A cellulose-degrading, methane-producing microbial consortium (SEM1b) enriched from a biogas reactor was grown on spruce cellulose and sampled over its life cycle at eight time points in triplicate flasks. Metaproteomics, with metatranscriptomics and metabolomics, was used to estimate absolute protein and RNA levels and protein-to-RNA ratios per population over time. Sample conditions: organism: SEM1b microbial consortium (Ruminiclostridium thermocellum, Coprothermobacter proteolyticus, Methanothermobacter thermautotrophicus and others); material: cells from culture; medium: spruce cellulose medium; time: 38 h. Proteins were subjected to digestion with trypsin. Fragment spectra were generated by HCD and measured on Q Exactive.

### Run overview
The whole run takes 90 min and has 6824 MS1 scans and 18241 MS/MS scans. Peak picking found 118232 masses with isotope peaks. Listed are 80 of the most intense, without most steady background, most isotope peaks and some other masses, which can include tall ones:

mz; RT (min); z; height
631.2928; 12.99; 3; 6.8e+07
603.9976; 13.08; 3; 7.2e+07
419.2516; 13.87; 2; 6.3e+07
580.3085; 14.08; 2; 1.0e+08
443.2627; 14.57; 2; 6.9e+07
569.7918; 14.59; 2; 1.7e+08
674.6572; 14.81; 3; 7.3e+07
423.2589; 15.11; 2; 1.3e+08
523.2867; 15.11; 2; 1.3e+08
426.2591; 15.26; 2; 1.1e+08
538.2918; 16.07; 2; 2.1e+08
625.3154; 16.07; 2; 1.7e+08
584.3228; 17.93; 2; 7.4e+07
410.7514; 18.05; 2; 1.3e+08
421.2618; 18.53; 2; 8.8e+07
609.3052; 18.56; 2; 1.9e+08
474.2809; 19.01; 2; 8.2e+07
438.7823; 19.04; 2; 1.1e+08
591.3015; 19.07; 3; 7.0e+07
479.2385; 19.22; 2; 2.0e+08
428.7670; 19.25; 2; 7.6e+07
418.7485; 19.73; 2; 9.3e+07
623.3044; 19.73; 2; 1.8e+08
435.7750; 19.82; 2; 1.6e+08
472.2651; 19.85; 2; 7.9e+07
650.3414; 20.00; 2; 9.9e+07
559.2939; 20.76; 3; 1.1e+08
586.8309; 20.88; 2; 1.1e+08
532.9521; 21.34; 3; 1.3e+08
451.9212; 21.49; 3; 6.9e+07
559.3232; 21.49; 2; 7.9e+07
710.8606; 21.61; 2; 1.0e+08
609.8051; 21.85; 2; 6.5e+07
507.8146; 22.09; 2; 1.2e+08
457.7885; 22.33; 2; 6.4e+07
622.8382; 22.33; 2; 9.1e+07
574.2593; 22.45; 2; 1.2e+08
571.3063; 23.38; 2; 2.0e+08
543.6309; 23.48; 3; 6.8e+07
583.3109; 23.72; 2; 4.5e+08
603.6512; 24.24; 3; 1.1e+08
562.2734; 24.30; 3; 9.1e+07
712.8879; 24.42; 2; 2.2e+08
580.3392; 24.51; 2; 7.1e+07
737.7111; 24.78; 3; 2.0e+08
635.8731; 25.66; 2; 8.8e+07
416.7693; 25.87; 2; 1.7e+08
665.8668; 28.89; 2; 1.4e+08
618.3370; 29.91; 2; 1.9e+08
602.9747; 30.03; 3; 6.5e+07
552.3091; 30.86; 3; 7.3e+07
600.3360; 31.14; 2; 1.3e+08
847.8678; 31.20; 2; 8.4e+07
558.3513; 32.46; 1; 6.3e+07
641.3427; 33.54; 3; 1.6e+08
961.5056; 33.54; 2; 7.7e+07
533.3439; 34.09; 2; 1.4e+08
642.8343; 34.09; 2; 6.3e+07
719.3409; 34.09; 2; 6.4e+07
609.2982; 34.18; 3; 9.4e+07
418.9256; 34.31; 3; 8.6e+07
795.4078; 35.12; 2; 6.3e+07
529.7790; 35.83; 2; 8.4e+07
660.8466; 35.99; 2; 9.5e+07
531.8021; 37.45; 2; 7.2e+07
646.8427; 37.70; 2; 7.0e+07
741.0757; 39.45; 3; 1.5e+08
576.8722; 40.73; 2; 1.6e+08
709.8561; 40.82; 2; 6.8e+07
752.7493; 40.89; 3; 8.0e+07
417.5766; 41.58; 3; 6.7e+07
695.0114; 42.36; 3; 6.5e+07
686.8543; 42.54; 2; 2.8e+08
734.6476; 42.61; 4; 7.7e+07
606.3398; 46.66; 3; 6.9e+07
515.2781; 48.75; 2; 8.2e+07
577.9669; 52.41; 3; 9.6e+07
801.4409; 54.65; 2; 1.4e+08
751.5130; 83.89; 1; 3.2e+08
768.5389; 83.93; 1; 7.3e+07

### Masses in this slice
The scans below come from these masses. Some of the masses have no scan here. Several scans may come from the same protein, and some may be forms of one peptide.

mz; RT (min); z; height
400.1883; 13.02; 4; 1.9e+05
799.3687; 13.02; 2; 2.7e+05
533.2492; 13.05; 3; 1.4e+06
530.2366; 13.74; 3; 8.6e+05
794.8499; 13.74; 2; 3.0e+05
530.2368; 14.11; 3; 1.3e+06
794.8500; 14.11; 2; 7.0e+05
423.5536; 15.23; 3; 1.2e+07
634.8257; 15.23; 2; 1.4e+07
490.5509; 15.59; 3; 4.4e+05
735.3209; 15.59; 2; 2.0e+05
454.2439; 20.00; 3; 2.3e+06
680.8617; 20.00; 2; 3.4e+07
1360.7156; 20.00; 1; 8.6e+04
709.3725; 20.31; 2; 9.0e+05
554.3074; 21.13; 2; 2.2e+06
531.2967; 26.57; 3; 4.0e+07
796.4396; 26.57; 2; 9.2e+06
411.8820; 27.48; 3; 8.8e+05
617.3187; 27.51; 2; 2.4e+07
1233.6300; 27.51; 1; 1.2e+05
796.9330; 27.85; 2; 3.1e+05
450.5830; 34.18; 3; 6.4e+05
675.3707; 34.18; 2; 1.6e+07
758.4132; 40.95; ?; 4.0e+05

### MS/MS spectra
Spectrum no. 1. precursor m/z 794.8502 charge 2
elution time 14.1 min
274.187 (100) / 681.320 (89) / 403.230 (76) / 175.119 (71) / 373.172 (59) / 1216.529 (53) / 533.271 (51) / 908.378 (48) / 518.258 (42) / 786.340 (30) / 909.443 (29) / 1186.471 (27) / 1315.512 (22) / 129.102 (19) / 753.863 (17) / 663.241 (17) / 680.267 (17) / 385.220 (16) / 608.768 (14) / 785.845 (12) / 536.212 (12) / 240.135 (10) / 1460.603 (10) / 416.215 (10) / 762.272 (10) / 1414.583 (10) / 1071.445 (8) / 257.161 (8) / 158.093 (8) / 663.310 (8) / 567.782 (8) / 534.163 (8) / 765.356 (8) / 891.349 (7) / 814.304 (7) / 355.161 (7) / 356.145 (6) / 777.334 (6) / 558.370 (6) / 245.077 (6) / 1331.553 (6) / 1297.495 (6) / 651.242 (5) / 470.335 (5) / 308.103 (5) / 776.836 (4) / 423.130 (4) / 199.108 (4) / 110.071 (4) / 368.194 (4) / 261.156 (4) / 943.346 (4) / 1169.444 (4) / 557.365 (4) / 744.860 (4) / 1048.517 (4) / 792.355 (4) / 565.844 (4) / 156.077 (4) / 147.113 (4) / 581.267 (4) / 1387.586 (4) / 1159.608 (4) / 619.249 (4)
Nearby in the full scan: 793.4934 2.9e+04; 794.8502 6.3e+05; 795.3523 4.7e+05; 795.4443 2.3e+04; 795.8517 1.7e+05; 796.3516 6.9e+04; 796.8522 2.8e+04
Matched peaks:
m/z 175.119: y1 +R
m/z 274.187: y2 +V
m/z 403.230: y3 +E
m/z 518.258: y4 +D
m/z 681.320: y5 +Y
m/z 533.271: y8++ +RID
m/z 1216.529: y9 +C(triox)
m/z 608.768: y9++
m/z 1331.553: y10 +D
m/z 1460.603: y11 +E
m/z 373.172: b3 +KED
m/z 680.267: b5 +C(triox)R
m/z 908.378: b7 +ID
m/z 1071.445: b8 +Y
m/z 1186.471: b9 +D
m/z 1315.512: b10 +E
m/z 1414.583: b11 +V
m/z 158.093: y1-NH3
m/z 257.161: y2-NH3
m/z 385.220: y3-H2O
m/z 663.310: y5-H2O
m/z 240.135: b2-H2O
m/z 355.161: b3-H2O
m/z 356.145: b3-NH3
m/z 663.241: b5-NH3
m/z 891.349: b7-NH3
m/z 1169.444: b9-NH3
m/z 1297.495: b10-H2O
m/z 785.845: precursor-H2O++
m/z 786.340: precursor-NH3++
m/z 245.077: int(ED)
m/z 308.103: int(C(triox)R)
m/z 423.130: int(DC(triox)R)
m/z 536.212: int(DC(triox)RI)
Best candidate: KEDC(triox)RIDYDEVR
Conf.: very likely, 90%
Protein: Serine hydroxymethyltransferase (glyA, A3DEB1, Acetivibrio thermocellus)

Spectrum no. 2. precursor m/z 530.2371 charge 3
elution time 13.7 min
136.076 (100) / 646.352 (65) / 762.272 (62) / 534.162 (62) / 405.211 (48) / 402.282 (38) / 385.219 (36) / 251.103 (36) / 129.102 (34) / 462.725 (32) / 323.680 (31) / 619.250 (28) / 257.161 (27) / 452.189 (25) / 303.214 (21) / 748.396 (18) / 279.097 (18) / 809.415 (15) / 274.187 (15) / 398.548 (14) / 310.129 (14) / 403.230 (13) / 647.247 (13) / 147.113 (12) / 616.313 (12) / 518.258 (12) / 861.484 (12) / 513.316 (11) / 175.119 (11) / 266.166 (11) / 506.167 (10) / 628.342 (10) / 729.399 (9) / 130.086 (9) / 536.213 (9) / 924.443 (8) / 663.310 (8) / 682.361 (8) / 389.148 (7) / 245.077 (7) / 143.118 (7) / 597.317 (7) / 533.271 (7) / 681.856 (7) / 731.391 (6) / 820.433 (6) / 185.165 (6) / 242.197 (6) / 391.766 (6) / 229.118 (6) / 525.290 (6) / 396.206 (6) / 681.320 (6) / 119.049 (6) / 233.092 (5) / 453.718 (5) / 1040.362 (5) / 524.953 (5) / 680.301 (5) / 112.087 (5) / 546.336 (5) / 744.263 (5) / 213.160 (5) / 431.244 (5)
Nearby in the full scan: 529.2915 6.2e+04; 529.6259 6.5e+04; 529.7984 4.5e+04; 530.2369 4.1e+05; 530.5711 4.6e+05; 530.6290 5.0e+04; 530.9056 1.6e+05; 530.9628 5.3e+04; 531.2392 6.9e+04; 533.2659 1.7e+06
Matched peaks:
m/z 147.113: y1 +K
m/z 303.214: y2 +R
m/z 402.282: y3 +V
m/z 266.166: y4++ +E
m/z 646.352: y5 +D
m/z 323.680: y5++
m/z 809.415: y6 +Y
m/z 405.211: y6++
m/z 924.443: y7 +D
m/z 462.725: y7++
m/z 597.317: y9++ +RI
m/z 398.548: y9+++
m/z 245.077: b2 +ED
m/z 129.102: y1-H2O
m/z 130.086: y1-NH3
m/z 513.316: y4-H2O
m/z 257.161: y4-H2O++
m/z 628.342: y5-H2O
m/z 396.206: y6-H2O++
m/z 453.718: y7-H2O++
m/z 534.162: b4-H2O
m/z 647.247: b5-H2O
m/z 762.272: b6-H2O
m/z 1040.362: b8-H2O
m/z 229.118: int(ID)
m/z 251.103: int(DY-CO)
m/z 279.097: int(DY)
m/z 385.219: int(RID)
m/z 536.213: int(DC(triox)RI)
m/z 112.087: immonium R-NH3
m/z 136.076: immonium Y
Best candidate: EDC(triox)RIDYDEVRK
Conf.: very likely, 90%
Protein: Serine hydroxymethyltransferase (glyA, A3DEB1, Acetivibrio thermocellus)

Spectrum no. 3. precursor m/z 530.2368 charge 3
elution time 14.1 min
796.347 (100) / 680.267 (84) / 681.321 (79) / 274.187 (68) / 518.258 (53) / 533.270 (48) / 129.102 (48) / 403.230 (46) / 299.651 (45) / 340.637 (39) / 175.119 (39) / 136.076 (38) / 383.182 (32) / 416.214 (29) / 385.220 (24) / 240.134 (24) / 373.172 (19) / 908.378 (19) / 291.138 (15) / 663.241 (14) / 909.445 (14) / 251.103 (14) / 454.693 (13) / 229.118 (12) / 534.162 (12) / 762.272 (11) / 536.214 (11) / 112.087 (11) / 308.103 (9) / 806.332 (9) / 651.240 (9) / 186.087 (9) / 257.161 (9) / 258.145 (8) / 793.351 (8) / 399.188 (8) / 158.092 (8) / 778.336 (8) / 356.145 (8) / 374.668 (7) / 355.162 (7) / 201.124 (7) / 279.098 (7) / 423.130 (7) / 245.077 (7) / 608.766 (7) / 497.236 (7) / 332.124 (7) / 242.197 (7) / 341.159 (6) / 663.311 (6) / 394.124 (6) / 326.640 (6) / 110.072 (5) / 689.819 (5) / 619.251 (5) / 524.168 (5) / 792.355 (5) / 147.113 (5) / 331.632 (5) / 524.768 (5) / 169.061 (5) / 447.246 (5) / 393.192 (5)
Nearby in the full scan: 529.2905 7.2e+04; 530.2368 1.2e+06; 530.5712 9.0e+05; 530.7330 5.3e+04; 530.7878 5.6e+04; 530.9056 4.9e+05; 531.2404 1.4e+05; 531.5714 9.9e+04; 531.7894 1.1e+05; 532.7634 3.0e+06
The same neutral mass as scan 1, at another charge and at about the same time. The peaks in common include scan 1's b7, y1, y2, y3, y4, y5, y8++ and y9++.
Matched peaks:
m/z 175.119: y1 +R
m/z 274.187: y2 +V
m/z 403.230: y3 +E
m/z 518.258: y4 +D
m/z 681.321: y5 +Y
m/z 796.347: y6 +D
m/z 533.270: y8++ +RI
m/z 608.766: y9++ +C(triox)
m/z 258.145: b2 +KE
m/z 373.172: b3 +D
m/z 524.168: b4 +C(triox)
m/z 680.267: b5 +R
m/z 340.637: b5++
m/z 793.351: b6 +I
m/z 908.378: b7 +D
m/z 454.693: b7++
m/z 158.092: y1-NH3
m/z 257.161: y2-NH3
m/z 385.220: y3-H2O
m/z 663.311: y5-H2O
m/z 778.336: y6-H2O
m/z 240.134: b2-H2O
m/z 355.162: b3-H2O
m/z 356.145: b3-NH3
m/z 663.241: b5-NH3
m/z 331.632: b5-H2O++
m/z 332.124: b5-NH3++
m/z 201.124: int(ID-CO)
m/z 229.118: int(ID)
m/z 245.077: int(ED)
m/z 251.103: int(DY-CO)
m/z 279.098: int(DY)
m/z 308.103: int(C(triox)R)
m/z 394.124: int(DYD)
m/z 423.130: int(DC(triox)R)
m/z 536.214: int(DC(triox)RI)
m/z 112.087: immonium R-NH3
m/z 136.076: immonium Y
Best candidate: KEDC(triox)RIDYDEVR
Conf.: very likely, 90%
Protein: Serine hydroxymethyltransferase (glyA, A3DEB1, Acetivibrio thermocellus)

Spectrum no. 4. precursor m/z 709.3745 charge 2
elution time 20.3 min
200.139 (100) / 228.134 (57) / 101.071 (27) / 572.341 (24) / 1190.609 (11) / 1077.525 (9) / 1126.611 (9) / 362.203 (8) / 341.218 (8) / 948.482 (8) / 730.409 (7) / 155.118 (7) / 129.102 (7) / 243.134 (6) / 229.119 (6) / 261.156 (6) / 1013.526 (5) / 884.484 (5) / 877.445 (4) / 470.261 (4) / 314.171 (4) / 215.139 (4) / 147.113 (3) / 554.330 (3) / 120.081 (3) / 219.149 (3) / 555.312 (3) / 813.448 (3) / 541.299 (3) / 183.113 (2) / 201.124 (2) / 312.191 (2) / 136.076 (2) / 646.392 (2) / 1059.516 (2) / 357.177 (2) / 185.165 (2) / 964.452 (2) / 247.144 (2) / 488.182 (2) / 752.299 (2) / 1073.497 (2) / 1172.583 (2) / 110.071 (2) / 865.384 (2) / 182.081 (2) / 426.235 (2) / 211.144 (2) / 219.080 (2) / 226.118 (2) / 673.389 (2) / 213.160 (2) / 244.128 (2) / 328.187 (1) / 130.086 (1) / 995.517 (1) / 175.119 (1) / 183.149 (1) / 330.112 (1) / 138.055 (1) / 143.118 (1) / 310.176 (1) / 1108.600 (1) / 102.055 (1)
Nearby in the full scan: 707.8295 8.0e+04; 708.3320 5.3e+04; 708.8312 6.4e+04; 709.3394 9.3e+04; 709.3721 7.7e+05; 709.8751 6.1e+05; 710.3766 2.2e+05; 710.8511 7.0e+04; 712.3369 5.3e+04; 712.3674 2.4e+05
Matched peaks:
m/z 147.113: y1 +K
m/z 261.156: y2 +N
m/z 362.203: y3 +T
m/z 572.341: y5 +PL
m/z 673.389: y6 +T
m/z 730.409: y7 +G
m/z 877.445: y8 +M(ox)
m/z 948.482: y9 +A
m/z 1077.525: y10 +E
m/z 1190.609: y11 +I
m/z 228.134: b2 +(cam)-AV
m/z 341.218: b3 +I
m/z 470.261: b4 +E
m/z 541.299: b5 +A
m/z 129.102: y1-H2O
m/z 130.086: y1-NH3
m/z 244.128: y2-NH3
m/z 554.330: y5-H2O
m/z 555.312: y5-NH3
m/z 813.448: y8-CH4SO
m/z 884.484: y9-CH4SO
m/z 1013.526: y10-CH4SO
m/z 1059.516: y10-H2O
m/z 1126.611: y11-CH4SO
m/z 101.071: a1
m/z 200.139: a2
m/z 183.149: int(PL-CO)
m/z 185.165: int(VI-CO)
m/z 211.144: int(PL)
m/z 213.160: int(VI)
m/z 215.139: int(LT)
m/z 219.080: int(AM(ox))
m/z 243.134: int(IE)
m/z 312.191: int(TPL)
m/z 314.171: int(IEA)
m/z 426.235: int(PLTN)
m/z 102.055: immonium E
Best candidate: (cam)-AVIEAM(ox)GTPLTNK
Conf.: likely, 70%
Alternatives: something else [long shot, 30%]
Protein: Serine hydroxymethyltransferase (glyA, A3DEB1, Acetivibrio thermocellus), if the peptide is right

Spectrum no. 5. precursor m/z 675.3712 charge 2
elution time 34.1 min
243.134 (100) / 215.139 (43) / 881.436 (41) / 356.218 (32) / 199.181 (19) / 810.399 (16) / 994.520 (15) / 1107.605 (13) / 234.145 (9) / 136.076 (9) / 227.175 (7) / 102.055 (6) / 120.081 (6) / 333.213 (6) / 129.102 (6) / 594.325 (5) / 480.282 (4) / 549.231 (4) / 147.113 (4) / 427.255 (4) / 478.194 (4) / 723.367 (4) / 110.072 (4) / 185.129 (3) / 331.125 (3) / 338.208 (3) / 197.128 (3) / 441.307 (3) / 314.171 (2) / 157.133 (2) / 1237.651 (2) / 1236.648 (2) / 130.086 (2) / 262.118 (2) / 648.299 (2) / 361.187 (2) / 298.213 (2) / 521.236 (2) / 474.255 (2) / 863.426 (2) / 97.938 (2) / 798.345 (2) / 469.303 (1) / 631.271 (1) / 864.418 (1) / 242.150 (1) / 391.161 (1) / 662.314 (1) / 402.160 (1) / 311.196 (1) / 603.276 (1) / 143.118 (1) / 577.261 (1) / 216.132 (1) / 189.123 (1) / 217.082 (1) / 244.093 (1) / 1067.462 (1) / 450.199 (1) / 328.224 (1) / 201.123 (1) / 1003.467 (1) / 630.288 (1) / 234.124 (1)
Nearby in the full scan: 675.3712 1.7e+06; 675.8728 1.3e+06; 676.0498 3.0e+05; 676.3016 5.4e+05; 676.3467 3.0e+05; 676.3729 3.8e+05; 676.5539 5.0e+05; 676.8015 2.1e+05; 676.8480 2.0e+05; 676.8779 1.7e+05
Matched peaks:
m/z 147.113: y1 +K
m/z 234.145: y2 +S
m/z 333.213: y3 +V
m/z 480.282: y4 +F
m/z 594.325: y5 +N
m/z 723.367: y6 +E
m/z 810.399: y7 +S
m/z 881.436: y8 +A
m/z 994.520: y9 +I
m/z 1107.605: y10 +L
m/z 1236.648: y11 +E
m/z 243.134: b2 +IE
m/z 356.218: b3 +L
m/z 469.303: b4 +I
m/z 129.102: y1-H2O
m/z 130.086: y1-NH3
m/z 216.132: y2-H2O
m/z 863.426: y8-H2O
m/z 864.418: y8-NH3
m/z 338.208: b3-H2O
m/z 215.139: a2
m/z 328.224: a3
m/z 441.307: a4
m/z 157.133: int(IA-CO)
m/z 185.129: int(IA)
m/z 199.181: int(LI-CO)
m/z 217.082: int(SE)
m/z 227.175: int(LI)
m/z 234.124: int(NF-CO)
m/z 244.093: int(EN)
m/z 262.118: int(NF)
m/z 298.213: int(LIA)
m/z 331.125: int(SEN)
m/z 361.187: int(NFV)
m/z 391.161: int(ENF)
m/z 402.160: int(ASEN)
m/z 427.255: int(ELIA)
m/z 478.194: int(SENF)
m/z 102.055: immonium E
m/z 120.081: immonium F
m/z 1237.651: y11 isotope
Best candidate: IELIASENFVSK
Conf.: near certain, 99%
Protein: Serine hydroxymethyltransferase (glyA, A3DEB1, Acetivibrio thermocellus)

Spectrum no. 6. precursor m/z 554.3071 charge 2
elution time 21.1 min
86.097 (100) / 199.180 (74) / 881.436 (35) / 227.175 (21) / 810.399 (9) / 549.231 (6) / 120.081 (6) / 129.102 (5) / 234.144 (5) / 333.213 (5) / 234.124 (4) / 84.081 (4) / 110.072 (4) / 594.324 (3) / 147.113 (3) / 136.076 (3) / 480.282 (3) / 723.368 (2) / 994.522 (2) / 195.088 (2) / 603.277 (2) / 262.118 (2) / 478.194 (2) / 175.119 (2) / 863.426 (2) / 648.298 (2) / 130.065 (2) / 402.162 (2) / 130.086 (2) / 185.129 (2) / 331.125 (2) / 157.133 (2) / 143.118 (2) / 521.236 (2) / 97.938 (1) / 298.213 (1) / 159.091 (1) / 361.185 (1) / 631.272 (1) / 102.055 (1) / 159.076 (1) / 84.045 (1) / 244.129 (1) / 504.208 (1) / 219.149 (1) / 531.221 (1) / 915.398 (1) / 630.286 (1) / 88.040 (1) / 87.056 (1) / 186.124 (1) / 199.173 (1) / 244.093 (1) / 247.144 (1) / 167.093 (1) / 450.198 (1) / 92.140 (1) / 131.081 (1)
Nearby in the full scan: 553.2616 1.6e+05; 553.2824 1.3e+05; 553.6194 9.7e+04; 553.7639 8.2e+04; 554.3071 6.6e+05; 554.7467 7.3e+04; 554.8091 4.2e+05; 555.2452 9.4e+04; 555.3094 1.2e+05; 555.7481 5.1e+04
Relative to scan 5, this peptide measures about 242.13 Da lighter. Recurring here: scan 5's y2, y3, y4, y5, y6, y7, y8 and y9. Moved by the same mass: scan 5's b4 to 227.175 (b2 here).
Matched peaks:
m/z 147.113: y1 +K
m/z 234.144: y2 +S
m/z 333.213: y3 +V
m/z 480.282: y4 +F
m/z 594.324: y5 +N
m/z 723.368: y6 +E
m/z 810.399: y7 +S
m/z 881.436: y8 +A
m/z 994.522: y9 +I
m/z 227.175: b2 +LI
m/z 298.213: b3 +A
m/z 129.102: y1-H2O
m/z 130.086: y1-NH3
m/z 863.426: y8-H2O
m/z 199.180: a2
m/z 131.081: int(AS-CO)
m/z 157.133: int(IA-CO)
m/z 159.076: int(AS)
m/z 185.129: int(IA)
m/z 219.149: int(FV-CO)
m/z 234.124: int(NF-CO)
m/z 244.093: int(EN)
m/z 247.144: int(FV)
m/z 262.118: int(NF)
m/z 331.125: int(SEN)
m/z 361.185: int(NFV)
m/z 402.162: int(ASEN)
m/z 478.194: int(SENF)
m/z 84.045: immonium E-H2O
m/z 84.081: immonium K-NH3
m/z 86.097: immonium L/I
m/z 87.056: immonium N
m/z 102.055: immonium E
m/z 120.081: immonium F
Best candidate: LIASENFVSK
Conf.: near certain, 99%
Protein: Serine hydroxymethyltransferase (glyA, A3DEB1, Acetivibrio thermocellus)

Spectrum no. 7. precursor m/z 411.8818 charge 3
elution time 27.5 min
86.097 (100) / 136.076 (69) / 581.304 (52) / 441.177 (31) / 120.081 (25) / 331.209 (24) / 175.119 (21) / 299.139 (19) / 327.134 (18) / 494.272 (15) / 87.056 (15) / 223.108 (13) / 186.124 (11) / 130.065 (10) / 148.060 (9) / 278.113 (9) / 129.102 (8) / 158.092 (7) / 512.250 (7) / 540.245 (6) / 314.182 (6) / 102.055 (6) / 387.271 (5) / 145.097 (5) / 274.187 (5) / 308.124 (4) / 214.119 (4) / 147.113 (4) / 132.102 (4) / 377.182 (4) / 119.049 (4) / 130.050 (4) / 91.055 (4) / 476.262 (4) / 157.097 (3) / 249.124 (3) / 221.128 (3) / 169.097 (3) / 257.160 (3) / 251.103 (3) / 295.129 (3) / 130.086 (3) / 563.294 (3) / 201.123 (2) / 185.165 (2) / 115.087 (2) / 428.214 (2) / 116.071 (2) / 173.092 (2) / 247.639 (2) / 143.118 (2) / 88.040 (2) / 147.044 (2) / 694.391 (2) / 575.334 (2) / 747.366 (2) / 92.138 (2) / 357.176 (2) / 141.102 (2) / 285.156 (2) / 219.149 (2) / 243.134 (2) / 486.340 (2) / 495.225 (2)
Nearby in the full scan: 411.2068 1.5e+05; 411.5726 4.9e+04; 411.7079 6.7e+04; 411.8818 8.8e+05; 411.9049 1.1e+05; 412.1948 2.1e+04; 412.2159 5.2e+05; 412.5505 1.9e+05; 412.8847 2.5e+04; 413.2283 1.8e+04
Matched peaks:
m/z 175.119: y1 +R
m/z 274.187: y2 +V
m/z 331.209: y3 +G
m/z 494.272: y4 +Y
m/z 247.639: y4++
m/z 581.304: y5 +S
m/z 694.391: y6 +I
m/z 327.134: b2 +YY
m/z 441.177: b3 +N
m/z 540.245: b4 +V
m/z 158.092: y1-NH3
m/z 257.160: y2-NH3
m/z 314.182: y3-NH3
m/z 476.262: y4-H2O
m/z 563.294: y5-H2O
m/z 299.139: a2
m/z 512.250: a4
m/z 129.102: int(GV-CO)
m/z 157.097: int(GV)
m/z 186.124: int(NV-CO)
m/z 201.123: int(IS)
m/z 214.119: int(NV)
m/z 223.108: int(SY-CO)
m/z 251.103: int(SY)
m/z 278.113: int(YN)
m/z 308.124: int(SYG)
m/z 377.182: int(YNV)
m/z 86.097: immonium L/I
m/z 87.056: immonium N
m/z 136.076: immonium Y
Best candidate: YYNVISYGVR
Conf.: near certain, 99%
Protein: Serine hydroxymethyltransferase (glyA, A3DEB1, Acetivibrio thermocellus)

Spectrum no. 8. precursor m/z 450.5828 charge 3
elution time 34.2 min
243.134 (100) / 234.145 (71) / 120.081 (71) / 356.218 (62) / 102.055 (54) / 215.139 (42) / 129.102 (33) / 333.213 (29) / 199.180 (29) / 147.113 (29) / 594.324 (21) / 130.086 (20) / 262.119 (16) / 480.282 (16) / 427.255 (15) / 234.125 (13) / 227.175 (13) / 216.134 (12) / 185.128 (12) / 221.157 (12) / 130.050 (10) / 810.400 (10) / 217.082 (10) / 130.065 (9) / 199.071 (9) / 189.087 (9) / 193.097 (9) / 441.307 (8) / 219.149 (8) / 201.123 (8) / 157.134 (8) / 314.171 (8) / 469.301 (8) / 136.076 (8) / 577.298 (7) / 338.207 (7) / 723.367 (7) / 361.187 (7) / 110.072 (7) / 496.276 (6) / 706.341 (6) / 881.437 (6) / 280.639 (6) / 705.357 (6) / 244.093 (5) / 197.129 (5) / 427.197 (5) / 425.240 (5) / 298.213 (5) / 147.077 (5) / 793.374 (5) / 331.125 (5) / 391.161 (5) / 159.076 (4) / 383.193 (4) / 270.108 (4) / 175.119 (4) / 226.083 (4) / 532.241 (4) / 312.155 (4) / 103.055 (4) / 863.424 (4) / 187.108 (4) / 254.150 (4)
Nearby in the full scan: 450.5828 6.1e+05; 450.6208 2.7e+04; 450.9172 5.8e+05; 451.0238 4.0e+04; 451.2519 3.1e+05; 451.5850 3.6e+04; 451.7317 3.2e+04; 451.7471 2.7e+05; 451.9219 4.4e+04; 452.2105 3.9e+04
Same neutral mass as scan 5, at another charge and at about the same time. Recurring here: scan 5's y1, y2, y3, y4, y5, y6, y7 and y8.
Matched peaks:
m/z 147.113: y1 +K
m/z 234.145: y2 +S
m/z 333.213: y3 +V
m/z 480.282: y4 +F
m/z 594.324: y5 +N
m/z 723.367: y6 +E
m/z 810.400: y7 +S
m/z 881.437: y8 +A
m/z 243.134: b2 +IE
m/z 356.218: b3 +L
m/z 469.301: b4 +I
m/z 129.102: y1-H2O
m/z 130.086: y1-NH3
m/z 216.134: y2-H2O
m/z 577.298: y5-NH3
m/z 705.357: y6-H2O
m/z 706.341: y6-NH3
m/z 793.374: y7-NH3
m/z 863.424: y8-H2O
m/z 338.207: b3-H2O
m/z 215.139: a2
m/z 441.307: a4
m/z 157.134: int(IA-CO)
m/z 159.076: int(AS)
m/z 185.128: int(IA)
m/z 187.108: int(VS)
m/z 189.087: int(SE-CO)
m/z 199.071: int(SE-H2O)
m/z 199.180: int(LI-CO)
m/z 217.082: int(SE)
m/z 226.083: int(EN-H2O)
m/z 227.175: int(LI)
m/z 234.125: int(NF-CO)
m/z 244.093: int(EN)
m/z 262.119: int(NF)
m/z 298.213: int(LIA)
m/z 331.125: int(SEN)
m/z 361.187: int(NFV)
m/z 391.161: int(ENF)
m/z 427.255: int(ELIA)
m/z 102.055: immonium E
m/z 120.081: immonium F
Best candidate: IELIASENFVSK
Conf.: near certain, 99%
Protein: Serine hydroxymethyltransferase (glyA, A3DEB1, Acetivibrio thermocellus)

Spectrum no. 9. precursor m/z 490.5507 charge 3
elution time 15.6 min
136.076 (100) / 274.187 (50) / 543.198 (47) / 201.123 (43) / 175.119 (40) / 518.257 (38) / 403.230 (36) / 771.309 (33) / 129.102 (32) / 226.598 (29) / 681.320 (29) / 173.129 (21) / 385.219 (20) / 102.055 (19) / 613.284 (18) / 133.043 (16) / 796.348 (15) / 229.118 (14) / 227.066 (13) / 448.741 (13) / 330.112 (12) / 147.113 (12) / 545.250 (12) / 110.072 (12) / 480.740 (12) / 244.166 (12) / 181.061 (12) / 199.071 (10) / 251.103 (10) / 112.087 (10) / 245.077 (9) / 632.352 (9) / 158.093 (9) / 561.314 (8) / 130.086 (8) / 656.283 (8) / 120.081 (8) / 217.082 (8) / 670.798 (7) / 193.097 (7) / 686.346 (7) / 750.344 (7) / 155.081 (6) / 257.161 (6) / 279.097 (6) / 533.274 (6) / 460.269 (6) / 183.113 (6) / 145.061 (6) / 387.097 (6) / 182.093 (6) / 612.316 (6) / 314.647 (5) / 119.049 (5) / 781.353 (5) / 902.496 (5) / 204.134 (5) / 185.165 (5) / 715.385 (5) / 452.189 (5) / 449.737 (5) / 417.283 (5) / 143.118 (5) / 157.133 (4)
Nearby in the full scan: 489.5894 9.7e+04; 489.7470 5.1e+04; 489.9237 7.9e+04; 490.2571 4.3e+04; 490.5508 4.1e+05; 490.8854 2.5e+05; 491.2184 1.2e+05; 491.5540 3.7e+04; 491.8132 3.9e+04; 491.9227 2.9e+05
Relative to scan 1, this peptide measures about 119.06 Da lighter. Recurring here: that scan's y1, y2, y3, y4, y5 and y8++.
Matched peaks:
m/z 175.119: y1 +R
m/z 274.187: y2 +V
m/z 403.230: y3 +E
m/z 518.257: y4 +D
m/z 681.320: y5 +Y
m/z 796.348: y6 +D
m/z 533.274: y8++ +RI
m/z 613.284: y9++ +C(cam)
m/z 670.798: y10++ +D
m/z 245.077: b2 +ED
m/z 158.093: y1-NH3
m/z 257.161: y2-NH3
m/z 385.219: y3-H2O
m/z 227.066: b2-H2O
m/z 387.097: b3-H2O
m/z 543.198: b4-H2O
m/z 656.283: b5-H2O
m/z 771.309: b6-H2O
m/z 102.055: a1
m/z 217.082: a2
m/z 201.123: int(ID-CO)
m/z 229.118: int(ID)
m/z 251.103: int(DY-CO)
m/z 279.097: int(DY)
m/z 545.250: int(DC(cam)RI)
m/z 112.087: immonium R-NH3
m/z 133.043: immonium C(cam)
m/z 136.076: immonium Y
Best candidate: EDC(cam)RIDYDEVR
Conf.: near certain, 99%
Protein: Serine hydroxymethyltransferase (glyA, A3DEB1, Acetivibrio thermocellus)

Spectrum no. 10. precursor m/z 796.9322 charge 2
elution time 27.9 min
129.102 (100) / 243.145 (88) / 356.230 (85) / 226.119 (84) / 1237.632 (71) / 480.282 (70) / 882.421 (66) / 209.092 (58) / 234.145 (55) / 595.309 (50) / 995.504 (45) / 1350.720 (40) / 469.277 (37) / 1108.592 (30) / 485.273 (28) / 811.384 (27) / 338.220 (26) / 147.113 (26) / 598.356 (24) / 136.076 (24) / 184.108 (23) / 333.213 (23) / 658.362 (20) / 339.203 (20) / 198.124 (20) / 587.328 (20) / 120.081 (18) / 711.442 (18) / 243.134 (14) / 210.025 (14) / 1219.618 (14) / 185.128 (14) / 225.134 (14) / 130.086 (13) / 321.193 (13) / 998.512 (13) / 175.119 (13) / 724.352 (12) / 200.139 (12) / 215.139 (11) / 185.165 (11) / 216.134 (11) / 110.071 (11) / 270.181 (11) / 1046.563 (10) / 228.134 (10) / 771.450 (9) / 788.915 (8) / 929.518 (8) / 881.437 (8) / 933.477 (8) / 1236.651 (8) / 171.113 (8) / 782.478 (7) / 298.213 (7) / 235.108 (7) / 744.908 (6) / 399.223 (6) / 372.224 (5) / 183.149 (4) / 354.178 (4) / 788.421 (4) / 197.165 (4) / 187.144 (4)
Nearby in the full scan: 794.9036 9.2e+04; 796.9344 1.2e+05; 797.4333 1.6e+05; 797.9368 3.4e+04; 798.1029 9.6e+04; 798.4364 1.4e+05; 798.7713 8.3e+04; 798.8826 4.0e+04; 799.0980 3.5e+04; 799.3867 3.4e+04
Compared with scan 5, this peptide measures about 243.12 Da heavier. The peaks in common include that scan's y1, y2, y3 and y4. Moved by the same mass: that scan's y9 to 1237.632 (y11 here), y10 to 1350.720 (y12 here).
Matched peaks:
m/z 147.113: y1 +K
m/z 234.145: y2 +S
m/z 333.213: y3 +V
m/z 480.282: y4 +F
m/z 595.309: y5 +N(deam)
m/z 724.352: y6 +E
m/z 811.384: y7 +S
m/z 882.421: y8 +A
m/z 995.504: y9 +I
m/z 1108.592: y10 +L
m/z 1237.632: y11 +E
m/z 1350.720: y12 +I
m/z 243.145: b2 +NK
m/z 356.230: b3 +I
m/z 485.273: b4 +E
m/z 598.356: b5 +L
m/z 711.442: b6 +I
m/z 782.478: b7 +A
m/z 129.102: y1-H2O
m/z 130.086: y1-NH3
m/z 216.134: y2-H2O
m/z 1219.618: y11-H2O
m/z 225.134: b2-H2O
m/z 226.119: b2-NH3
m/z 338.220: b3-H2O
m/z 339.203: b3-NH3
m/z 788.421: precursor-NH3++
m/z 185.128: int(IA)
m/z 215.139: int(IE-CO)
m/z 243.134: int(IE)
m/z 298.213: int(LIA)
m/z 120.081: immonium F
Best candidate: NKIELIASEN(deam)FVSK
Conf.: near certain, 99%
Protein: Serine hydroxymethyltransferase (glyA, A3DEB1, Acetivibrio thermocellus)

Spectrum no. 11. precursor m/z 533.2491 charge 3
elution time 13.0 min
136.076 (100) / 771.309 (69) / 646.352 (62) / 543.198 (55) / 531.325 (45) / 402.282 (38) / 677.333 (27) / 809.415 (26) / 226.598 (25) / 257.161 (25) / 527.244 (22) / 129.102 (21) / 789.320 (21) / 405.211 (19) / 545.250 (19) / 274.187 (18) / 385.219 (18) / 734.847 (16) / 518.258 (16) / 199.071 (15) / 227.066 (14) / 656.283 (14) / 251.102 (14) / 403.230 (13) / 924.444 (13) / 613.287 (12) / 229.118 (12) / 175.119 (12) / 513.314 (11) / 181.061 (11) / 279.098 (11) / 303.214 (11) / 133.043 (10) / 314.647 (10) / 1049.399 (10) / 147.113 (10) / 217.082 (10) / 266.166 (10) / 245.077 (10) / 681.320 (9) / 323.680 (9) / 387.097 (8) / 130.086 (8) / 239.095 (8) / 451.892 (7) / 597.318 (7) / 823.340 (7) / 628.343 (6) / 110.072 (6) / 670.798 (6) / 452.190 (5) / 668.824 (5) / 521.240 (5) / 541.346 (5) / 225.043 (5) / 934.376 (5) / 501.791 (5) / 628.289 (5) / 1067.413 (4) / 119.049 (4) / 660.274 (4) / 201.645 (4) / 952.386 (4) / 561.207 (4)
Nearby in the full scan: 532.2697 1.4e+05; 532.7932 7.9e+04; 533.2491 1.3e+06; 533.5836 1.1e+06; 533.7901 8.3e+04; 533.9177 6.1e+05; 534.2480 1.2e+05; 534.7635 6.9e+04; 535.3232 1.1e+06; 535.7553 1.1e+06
Compared with scan 2, the neutral mass is about 9.04 Da heavier. Recurring here: scan 2's y3, y4++, y5, y5++, y6, y6++, y7 and y9++.
Matched peaks:
m/z 147.113: y1 +K
m/z 303.214: y2 +R
m/z 402.282: y3 +V
m/z 201.645: y3++
m/z 531.325: y4 +E
m/z 266.166: y4++
m/z 646.352: y5 +D
m/z 323.680: y5++
m/z 809.415: y6 +Y
m/z 405.211: y6++
m/z 924.444: y7 +D
m/z 597.318: y9++ +RI
m/z 677.333: y10++ +C(cam)
m/z 451.892: y10+++
m/z 734.847: y11++ +D
m/z 245.077: b2 +ED
m/z 561.207: b4 +C(cam)R
m/z 789.320: b6 +ID
m/z 952.386: b7 +Y
m/z 1067.413: b8 +D
m/z 129.102: y1-H2O
m/z 130.086: y1-NH3
m/z 513.314: y4-H2O
m/z 257.161: y4-H2O++
m/z 628.343: y5-H2O
m/z 668.824: y10-NH3++
m/z 227.066: b2-H2O
m/z 387.097: b3-H2O
m/z 543.198: b4-H2O
m/z 656.283: b5-H2O
m/z 771.309: b6-H2O
m/z 934.376: b7-H2O
m/z 1049.399: b8-H2O
m/z 217.082: a2
m/z 527.244: precursor-H2O+++
m/z 229.118: int(ID)
m/z 251.102: int(DY-CO)
m/z 279.098: int(DY)
m/z 385.219: int(RID)
m/z 545.250: int(DC(cam)RI)
m/z 133.043: immonium C(cam)
m/z 136.076: immonium Y
Best candidate: EDC(cam)RIDYDEVRK
Conf.: near certain, 99%
Protein: Serine hydroxymethyltransferase (glyA, A3DEB1, Acetivibrio thermocellus)

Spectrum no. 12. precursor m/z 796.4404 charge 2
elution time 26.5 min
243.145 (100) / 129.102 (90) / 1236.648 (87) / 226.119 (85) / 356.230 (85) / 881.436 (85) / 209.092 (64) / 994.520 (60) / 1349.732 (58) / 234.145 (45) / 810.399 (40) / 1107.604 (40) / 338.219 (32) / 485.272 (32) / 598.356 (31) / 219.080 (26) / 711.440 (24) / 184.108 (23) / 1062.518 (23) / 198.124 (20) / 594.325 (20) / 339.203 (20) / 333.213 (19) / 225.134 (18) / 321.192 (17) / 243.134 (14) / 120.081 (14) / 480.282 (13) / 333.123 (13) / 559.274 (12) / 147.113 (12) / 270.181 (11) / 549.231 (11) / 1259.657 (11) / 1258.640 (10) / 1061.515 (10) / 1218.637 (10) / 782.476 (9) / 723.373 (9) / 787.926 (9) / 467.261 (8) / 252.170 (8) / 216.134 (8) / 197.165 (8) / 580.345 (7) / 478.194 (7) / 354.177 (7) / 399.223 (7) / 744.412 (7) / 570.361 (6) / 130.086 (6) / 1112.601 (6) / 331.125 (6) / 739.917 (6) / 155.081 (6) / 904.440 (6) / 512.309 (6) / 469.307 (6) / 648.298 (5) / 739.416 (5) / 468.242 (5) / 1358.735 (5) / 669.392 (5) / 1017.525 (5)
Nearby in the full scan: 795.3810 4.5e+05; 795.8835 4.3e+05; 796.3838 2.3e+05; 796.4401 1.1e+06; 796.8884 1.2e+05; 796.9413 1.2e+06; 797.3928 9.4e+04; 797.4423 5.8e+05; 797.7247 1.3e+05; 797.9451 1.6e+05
Compared with scan 10, this peptide measures about 0.98 Da lighter. Shared peaks include scan 10's b4, b5, b6, b7, y1, y2, y3 and y4. Moved by the same mass: scan 10's y5 to 594.325, y6 to 723.373, y7 to 810.399, y8 to 881.436, y9 to 994.520.
Matched peaks:
m/z 147.113: y1 +K
m/z 234.145: y2 +S
m/z 333.213: y3 +V
m/z 480.282: y4 +F
m/z 594.325: y5 +N
m/z 723.373: y6 +E
m/z 810.399: y7 +S
m/z 881.436: y8 +A
m/z 994.520: y9 +I
m/z 1107.604: y10 +L
m/z 1236.648: y11 +E
m/z 1349.732: y12 +I
m/z 739.416: y13++ +K
m/z 243.145: b2 +NK
m/z 356.230: b3 +I
m/z 485.272: b4 +E
m/z 598.356: b5 +L
m/z 711.440: b6 +I
m/z 782.476: b7 +A
m/z 1112.601: b10 +SEN
m/z 1259.657: b11 +F
m/z 1358.735: b12 +V
m/z 129.102: y1-H2O
m/z 130.086: y1-NH3
m/z 216.134: y2-H2O
m/z 1218.637: y11-H2O
m/z 225.134: b2-H2O
m/z 226.119: b2-NH3
m/z 338.219: b3-H2O
m/z 339.203: b3-NH3
m/z 467.261: b4-H2O
m/z 468.242: b4-NH3
m/z 580.345: b5-H2O
m/z 570.361: a5
m/z 787.926: precursor-NH3++
m/z 243.134: int(IE)
m/z 331.125: int(SEN)
m/z 478.194: int(SENF)
m/z 120.081: immonium F
m/z 739.917: y13++ isotope
Best candidate: NKIELIASENFVSK
Conf.: near certain, 99%
Protein: Serine hydroxymethyltransferase (glyA, A3DEB1, Acetivibrio thermocellus)

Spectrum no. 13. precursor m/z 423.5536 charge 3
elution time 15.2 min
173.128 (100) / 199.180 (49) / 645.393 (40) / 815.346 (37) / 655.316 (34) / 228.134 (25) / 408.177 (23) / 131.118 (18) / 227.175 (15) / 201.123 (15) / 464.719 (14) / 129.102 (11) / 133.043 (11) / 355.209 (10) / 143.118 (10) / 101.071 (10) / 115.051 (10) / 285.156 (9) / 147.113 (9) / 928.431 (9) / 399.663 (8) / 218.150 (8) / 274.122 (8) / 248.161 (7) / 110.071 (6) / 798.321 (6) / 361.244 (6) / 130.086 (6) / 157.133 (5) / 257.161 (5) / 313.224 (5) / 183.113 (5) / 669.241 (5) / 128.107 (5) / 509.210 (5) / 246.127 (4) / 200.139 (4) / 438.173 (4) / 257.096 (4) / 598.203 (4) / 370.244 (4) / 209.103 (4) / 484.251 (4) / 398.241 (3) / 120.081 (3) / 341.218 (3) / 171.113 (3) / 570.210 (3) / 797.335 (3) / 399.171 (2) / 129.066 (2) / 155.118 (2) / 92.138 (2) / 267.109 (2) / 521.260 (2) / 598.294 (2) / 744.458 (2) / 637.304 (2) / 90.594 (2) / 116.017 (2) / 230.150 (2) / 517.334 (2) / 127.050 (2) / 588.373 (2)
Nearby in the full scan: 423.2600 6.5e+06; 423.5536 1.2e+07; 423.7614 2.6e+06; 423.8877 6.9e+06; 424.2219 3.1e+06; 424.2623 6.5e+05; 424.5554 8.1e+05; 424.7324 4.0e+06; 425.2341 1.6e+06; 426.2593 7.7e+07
Matched peaks:
m/z 147.113: y1 +K
m/z 218.150: y2 +A
m/z 355.209: y3 +H
m/z 484.251: y4 +E
m/z 598.294: y5 +N
m/z 655.316: y6 +G
m/z 815.346: y7 +C(cam)
m/z 408.177: y7++
m/z 928.431: y8 +L
m/z 464.719: y8++
m/z 521.260: y9++ +I
m/z 115.051: b2 +GG
m/z 228.134: b3 +L
m/z 341.218: b4 +I
m/z 129.102: y1-H2O
m/z 130.086: y1-NH3
m/z 201.123: y2-NH3
m/z 637.304: y6-H2O
m/z 797.335: y7-H2O
m/z 798.321: y7-NH3
m/z 399.171: y7-H2O++
m/z 399.663: y7-NH3++
m/z 200.139: a3
m/z 313.224: a4
m/z 438.173: int(GNEH)
m/z 110.071: immonium H
m/z 133.043: immonium C(cam)
Best candidate: GGLILC(cam)GNEHAK
Conf.: near certain, 99%
Protein: Serine hydroxymethyltransferase (glyA, A3DEB1, Acetivibrio thermocellus)

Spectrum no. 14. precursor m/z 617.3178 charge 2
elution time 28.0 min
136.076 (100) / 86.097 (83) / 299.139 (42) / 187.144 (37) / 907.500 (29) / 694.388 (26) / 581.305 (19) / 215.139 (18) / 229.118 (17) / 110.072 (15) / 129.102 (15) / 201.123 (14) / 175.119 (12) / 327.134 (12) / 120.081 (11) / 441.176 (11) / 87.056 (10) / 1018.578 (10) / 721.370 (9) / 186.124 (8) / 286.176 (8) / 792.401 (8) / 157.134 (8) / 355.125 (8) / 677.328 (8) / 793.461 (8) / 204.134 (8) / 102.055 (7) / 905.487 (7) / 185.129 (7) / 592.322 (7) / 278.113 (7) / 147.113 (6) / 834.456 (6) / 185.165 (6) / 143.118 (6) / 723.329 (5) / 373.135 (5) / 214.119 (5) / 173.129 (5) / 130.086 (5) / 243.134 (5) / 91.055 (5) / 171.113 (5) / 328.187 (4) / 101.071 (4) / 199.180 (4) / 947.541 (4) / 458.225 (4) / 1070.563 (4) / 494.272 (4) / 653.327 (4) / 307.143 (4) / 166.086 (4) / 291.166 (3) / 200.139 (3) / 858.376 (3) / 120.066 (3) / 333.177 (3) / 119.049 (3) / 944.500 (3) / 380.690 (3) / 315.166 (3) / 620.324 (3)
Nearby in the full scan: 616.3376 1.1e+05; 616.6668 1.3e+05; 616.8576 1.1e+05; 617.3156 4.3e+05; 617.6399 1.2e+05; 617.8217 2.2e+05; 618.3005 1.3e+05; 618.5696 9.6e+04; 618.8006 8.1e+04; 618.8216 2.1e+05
The same neutral mass as scan 7, in a different charge state and at about the same time. Shared peaks include that scan's b2, b3, y1, y4, y5 and y6.
Matched peaks:
m/z 175.119: y1 +R
m/z 494.272: y4 +YGV
m/z 581.305: y5 +S
m/z 694.388: y6 +I
m/z 793.461: y7 +V
m/z 907.500: y8 +N
m/z 1070.563: y9 +Y
m/z 327.134: b2 +YY
m/z 441.176: b3 +N
m/z 653.327: b5 +VI
m/z 723.329: b6-NH3
m/z 299.139: a2
m/z 173.129: int(IS-CO)
m/z 186.124: int(NV-CO)
m/z 201.123: int(IS)
m/z 214.119: int(NV)
m/z 278.113: int(YN)
m/z 86.097: immonium L/I
m/z 87.056: immonium N
m/z 136.076: immonium Y
Best candidate: YYNVISYGVR
Conf.: near certain, 99%
Protein: Serine hydroxymethyltransferase (glyA, A3DEB1, Acetivibrio thermocellus)

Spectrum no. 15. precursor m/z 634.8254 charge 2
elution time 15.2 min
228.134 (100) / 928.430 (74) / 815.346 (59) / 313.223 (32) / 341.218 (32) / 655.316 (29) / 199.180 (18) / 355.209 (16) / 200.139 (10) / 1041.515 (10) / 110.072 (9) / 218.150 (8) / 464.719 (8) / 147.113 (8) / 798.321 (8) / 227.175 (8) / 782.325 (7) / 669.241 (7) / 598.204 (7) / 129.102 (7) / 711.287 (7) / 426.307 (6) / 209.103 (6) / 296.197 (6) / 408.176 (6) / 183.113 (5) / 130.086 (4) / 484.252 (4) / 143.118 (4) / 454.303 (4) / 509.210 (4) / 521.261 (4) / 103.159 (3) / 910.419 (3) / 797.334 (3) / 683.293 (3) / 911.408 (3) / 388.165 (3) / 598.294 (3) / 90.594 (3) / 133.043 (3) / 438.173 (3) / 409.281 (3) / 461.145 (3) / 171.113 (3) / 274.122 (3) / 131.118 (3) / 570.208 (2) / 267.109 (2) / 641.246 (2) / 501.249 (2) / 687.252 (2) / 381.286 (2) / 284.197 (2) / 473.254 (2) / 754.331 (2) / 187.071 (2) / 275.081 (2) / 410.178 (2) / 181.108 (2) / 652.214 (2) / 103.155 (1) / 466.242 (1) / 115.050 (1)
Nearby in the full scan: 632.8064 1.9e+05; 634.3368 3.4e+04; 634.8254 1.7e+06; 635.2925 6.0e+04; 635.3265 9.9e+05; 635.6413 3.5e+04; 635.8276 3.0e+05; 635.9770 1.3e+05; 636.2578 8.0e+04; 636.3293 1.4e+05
Same neutral mass as scan 13, in a different charge state and at about the same time. The peaks in common include scan 13's y4, y5, y6, y7, y7++, y8, y8++ and y9++.
Matched peaks:
m/z 147.113: y1 +K
m/z 218.150: y2 +A
m/z 355.209: y3 +H
m/z 484.252: y4 +E
m/z 598.294: y5 +N
m/z 655.316: y6 +G
m/z 815.346: y7 +C(cam)
m/z 408.176: y7++
m/z 928.430: y8 +L
m/z 464.719: y8++
m/z 1041.515: y9 +I
m/z 521.261: y9++
m/z 115.050: b2 +GG
m/z 228.134: b3 +L
m/z 341.218: b4 +I
m/z 454.303: b5 +L
m/z 129.102: y1-H2O
m/z 130.086: y1-NH3
m/z 466.242: y4-H2O
m/z 797.334: y7-H2O
m/z 798.321: y7-NH3
m/z 910.419: y8-H2O
m/z 911.408: y8-NH3
m/z 200.139: a3
m/z 313.223: a4
m/z 426.307: a5
m/z 143.118: int(GL-CO)
m/z 171.113: int(GL)
m/z 181.108: int(HA-CO)
m/z 199.180: int(LI-CO)
m/z 209.103: int(HA)
m/z 227.175: int(LI)
m/z 267.109: int(EH)
m/z 274.122: int(LC(cam))
m/z 284.197: int(GLI)
m/z 438.173: int(GNEH)
m/z 461.145: int(C(cam)GNE)
m/z 110.072: immonium H
m/z 133.043: immonium C(cam)
Best candidate: GGLILC(cam)GNEHAK
Conf.: near certain, 99%
Protein: Serine hydroxymethyltransferase (glyA, A3DEB1, Acetivibrio thermocellus)

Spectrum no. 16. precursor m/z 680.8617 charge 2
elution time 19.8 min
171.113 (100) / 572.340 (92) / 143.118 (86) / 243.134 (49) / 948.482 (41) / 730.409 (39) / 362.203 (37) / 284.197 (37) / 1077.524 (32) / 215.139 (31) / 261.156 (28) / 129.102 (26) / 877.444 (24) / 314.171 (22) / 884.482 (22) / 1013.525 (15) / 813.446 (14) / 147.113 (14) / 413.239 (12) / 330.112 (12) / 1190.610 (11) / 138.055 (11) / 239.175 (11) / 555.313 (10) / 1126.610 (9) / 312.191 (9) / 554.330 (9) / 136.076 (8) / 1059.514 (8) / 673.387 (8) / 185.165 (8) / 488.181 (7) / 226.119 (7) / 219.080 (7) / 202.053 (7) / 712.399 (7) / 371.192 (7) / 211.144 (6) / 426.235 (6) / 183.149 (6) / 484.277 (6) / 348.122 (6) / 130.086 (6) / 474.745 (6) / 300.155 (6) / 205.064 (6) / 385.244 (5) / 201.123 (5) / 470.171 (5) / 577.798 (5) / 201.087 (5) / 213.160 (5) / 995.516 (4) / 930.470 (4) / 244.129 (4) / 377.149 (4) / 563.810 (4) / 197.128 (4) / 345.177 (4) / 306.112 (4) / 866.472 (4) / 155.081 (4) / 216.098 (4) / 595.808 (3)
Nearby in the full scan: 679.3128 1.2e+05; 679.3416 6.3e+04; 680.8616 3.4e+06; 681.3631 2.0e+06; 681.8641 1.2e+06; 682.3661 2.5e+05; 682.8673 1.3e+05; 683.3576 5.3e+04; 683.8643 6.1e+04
Matched peaks:
m/z 147.113: y1 +K
m/z 261.156: y2 +N
m/z 362.203: y3 +T
m/z 572.340: y5 +PL
m/z 673.387: y6 +T
m/z 730.409: y7 +G
m/z 877.444: y8 +M(ox)
m/z 948.482: y9 +A
m/z 474.745: y9++
m/z 1077.524: y10 +E
m/z 1190.610: y11 +I
m/z 595.808: y11++
m/z 171.113: b2 +AV
m/z 284.197: b3 +I
m/z 413.239: b4 +E
m/z 484.277: b5 +A
m/z 129.102: y1-H2O
m/z 130.086: y1-NH3
m/z 244.129: y2-NH3
m/z 345.177: y3-NH3
m/z 554.330: y5-H2O
m/z 555.313: y5-NH3
m/z 712.399: y7-H2O
m/z 813.446: y8-CH4SO
m/z 884.482: y9-CH4SO
m/z 930.470: y9-H2O
m/z 1013.525: y10-CH4SO
m/z 1059.514: y10-H2O
m/z 1126.610: y11-CH4SO
m/z 563.810: y11-CH4SO++
m/z 143.118: a2
m/z 385.244: a4
m/z 183.149: int(PL-CO)
m/z 185.165: int(VI-CO)
m/z 197.128: int(LT-H2O)
m/z 201.087: int(EA)
m/z 205.064: int(M(ox)G)
m/z 211.144: int(PL)
m/z 213.160: int(VI)
m/z 215.139: int(LT)
m/z 216.098: int(TN)
m/z 219.080: int(AM(ox))
m/z 243.134: int(IE)
m/z 306.112: int(M(ox)GT)
m/z 312.191: int(TPL)
m/z 314.171: int(IEA)
m/z 330.112: int(EAM(ox)-H2O)
m/z 348.122: int(EAM(ox))
m/z 377.149: int(AM(ox)GT)
m/z 426.235: int(PLTN)
Best candidate: AVIEAM(ox)GTPLTNK
Conf.: near certain, 99%
Protein: Serine hydroxymethyltransferase (glyA, A3DEB1, Acetivibrio thermocellus)

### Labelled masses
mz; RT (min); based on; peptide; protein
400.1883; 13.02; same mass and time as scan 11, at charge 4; EDC(cam)RIDYDEVRK; glyA
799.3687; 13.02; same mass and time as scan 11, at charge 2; EDC(cam)RIDYDEVRK; glyA
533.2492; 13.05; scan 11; EDC(cam)RIDYDEVRK; glyA
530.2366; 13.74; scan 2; EDC(triox)RIDYDEVRK; glyA
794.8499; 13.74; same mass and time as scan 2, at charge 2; EDC(triox)RIDYDEVRK; glyA
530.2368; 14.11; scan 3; KEDC(triox)RIDYDEVR; glyA
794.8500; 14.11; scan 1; KEDC(triox)RIDYDEVR; glyA
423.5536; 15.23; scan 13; GGLILC(cam)GNEHAK; glyA
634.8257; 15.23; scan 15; GGLILC(cam)GNEHAK; glyA
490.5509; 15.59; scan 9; EDC(cam)RIDYDEVR; glyA
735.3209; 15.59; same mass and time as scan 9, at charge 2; EDC(cam)RIDYDEVR; glyA
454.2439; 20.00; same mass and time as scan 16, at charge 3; AVIEAM(ox)GTPLTNK; glyA
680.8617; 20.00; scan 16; AVIEAM(ox)GTPLTNK; glyA
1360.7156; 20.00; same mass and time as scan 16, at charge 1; AVIEAM(ox)GTPLTNK; glyA
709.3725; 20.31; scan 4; (cam)-AVIEAM(ox)GTPLTNK (uncertain); glyA, if the peptide is right
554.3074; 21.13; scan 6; LIASENFVSK; glyA
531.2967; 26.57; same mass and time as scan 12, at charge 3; NKIELIASENFVSK; glyA
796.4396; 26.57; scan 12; NKIELIASENFVSK; glyA
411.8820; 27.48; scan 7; YYNVISYGVR; glyA
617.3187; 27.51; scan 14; YYNVISYGVR; glyA
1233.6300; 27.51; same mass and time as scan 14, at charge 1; YYNVISYGVR; glyA
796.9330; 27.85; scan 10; NKIELIASEN(deam)FVSK; glyA
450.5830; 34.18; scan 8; IELIASENFVSK; glyA
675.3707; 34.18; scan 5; IELIASENFVSK; glyA
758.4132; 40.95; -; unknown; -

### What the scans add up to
- Scans 1, 2, 3, 5, 6, 7, 8, 9, 10, 11, 12, 13, 14, 15 and 16: 9 peptides of Serine hydroxymethyltransferase (glyA, A3DEB1, Acetivibrio thermocellus). These scans cover residues 27-53, 138-160 and 236-247 of its 412 residues. Scan 4 may belong here too.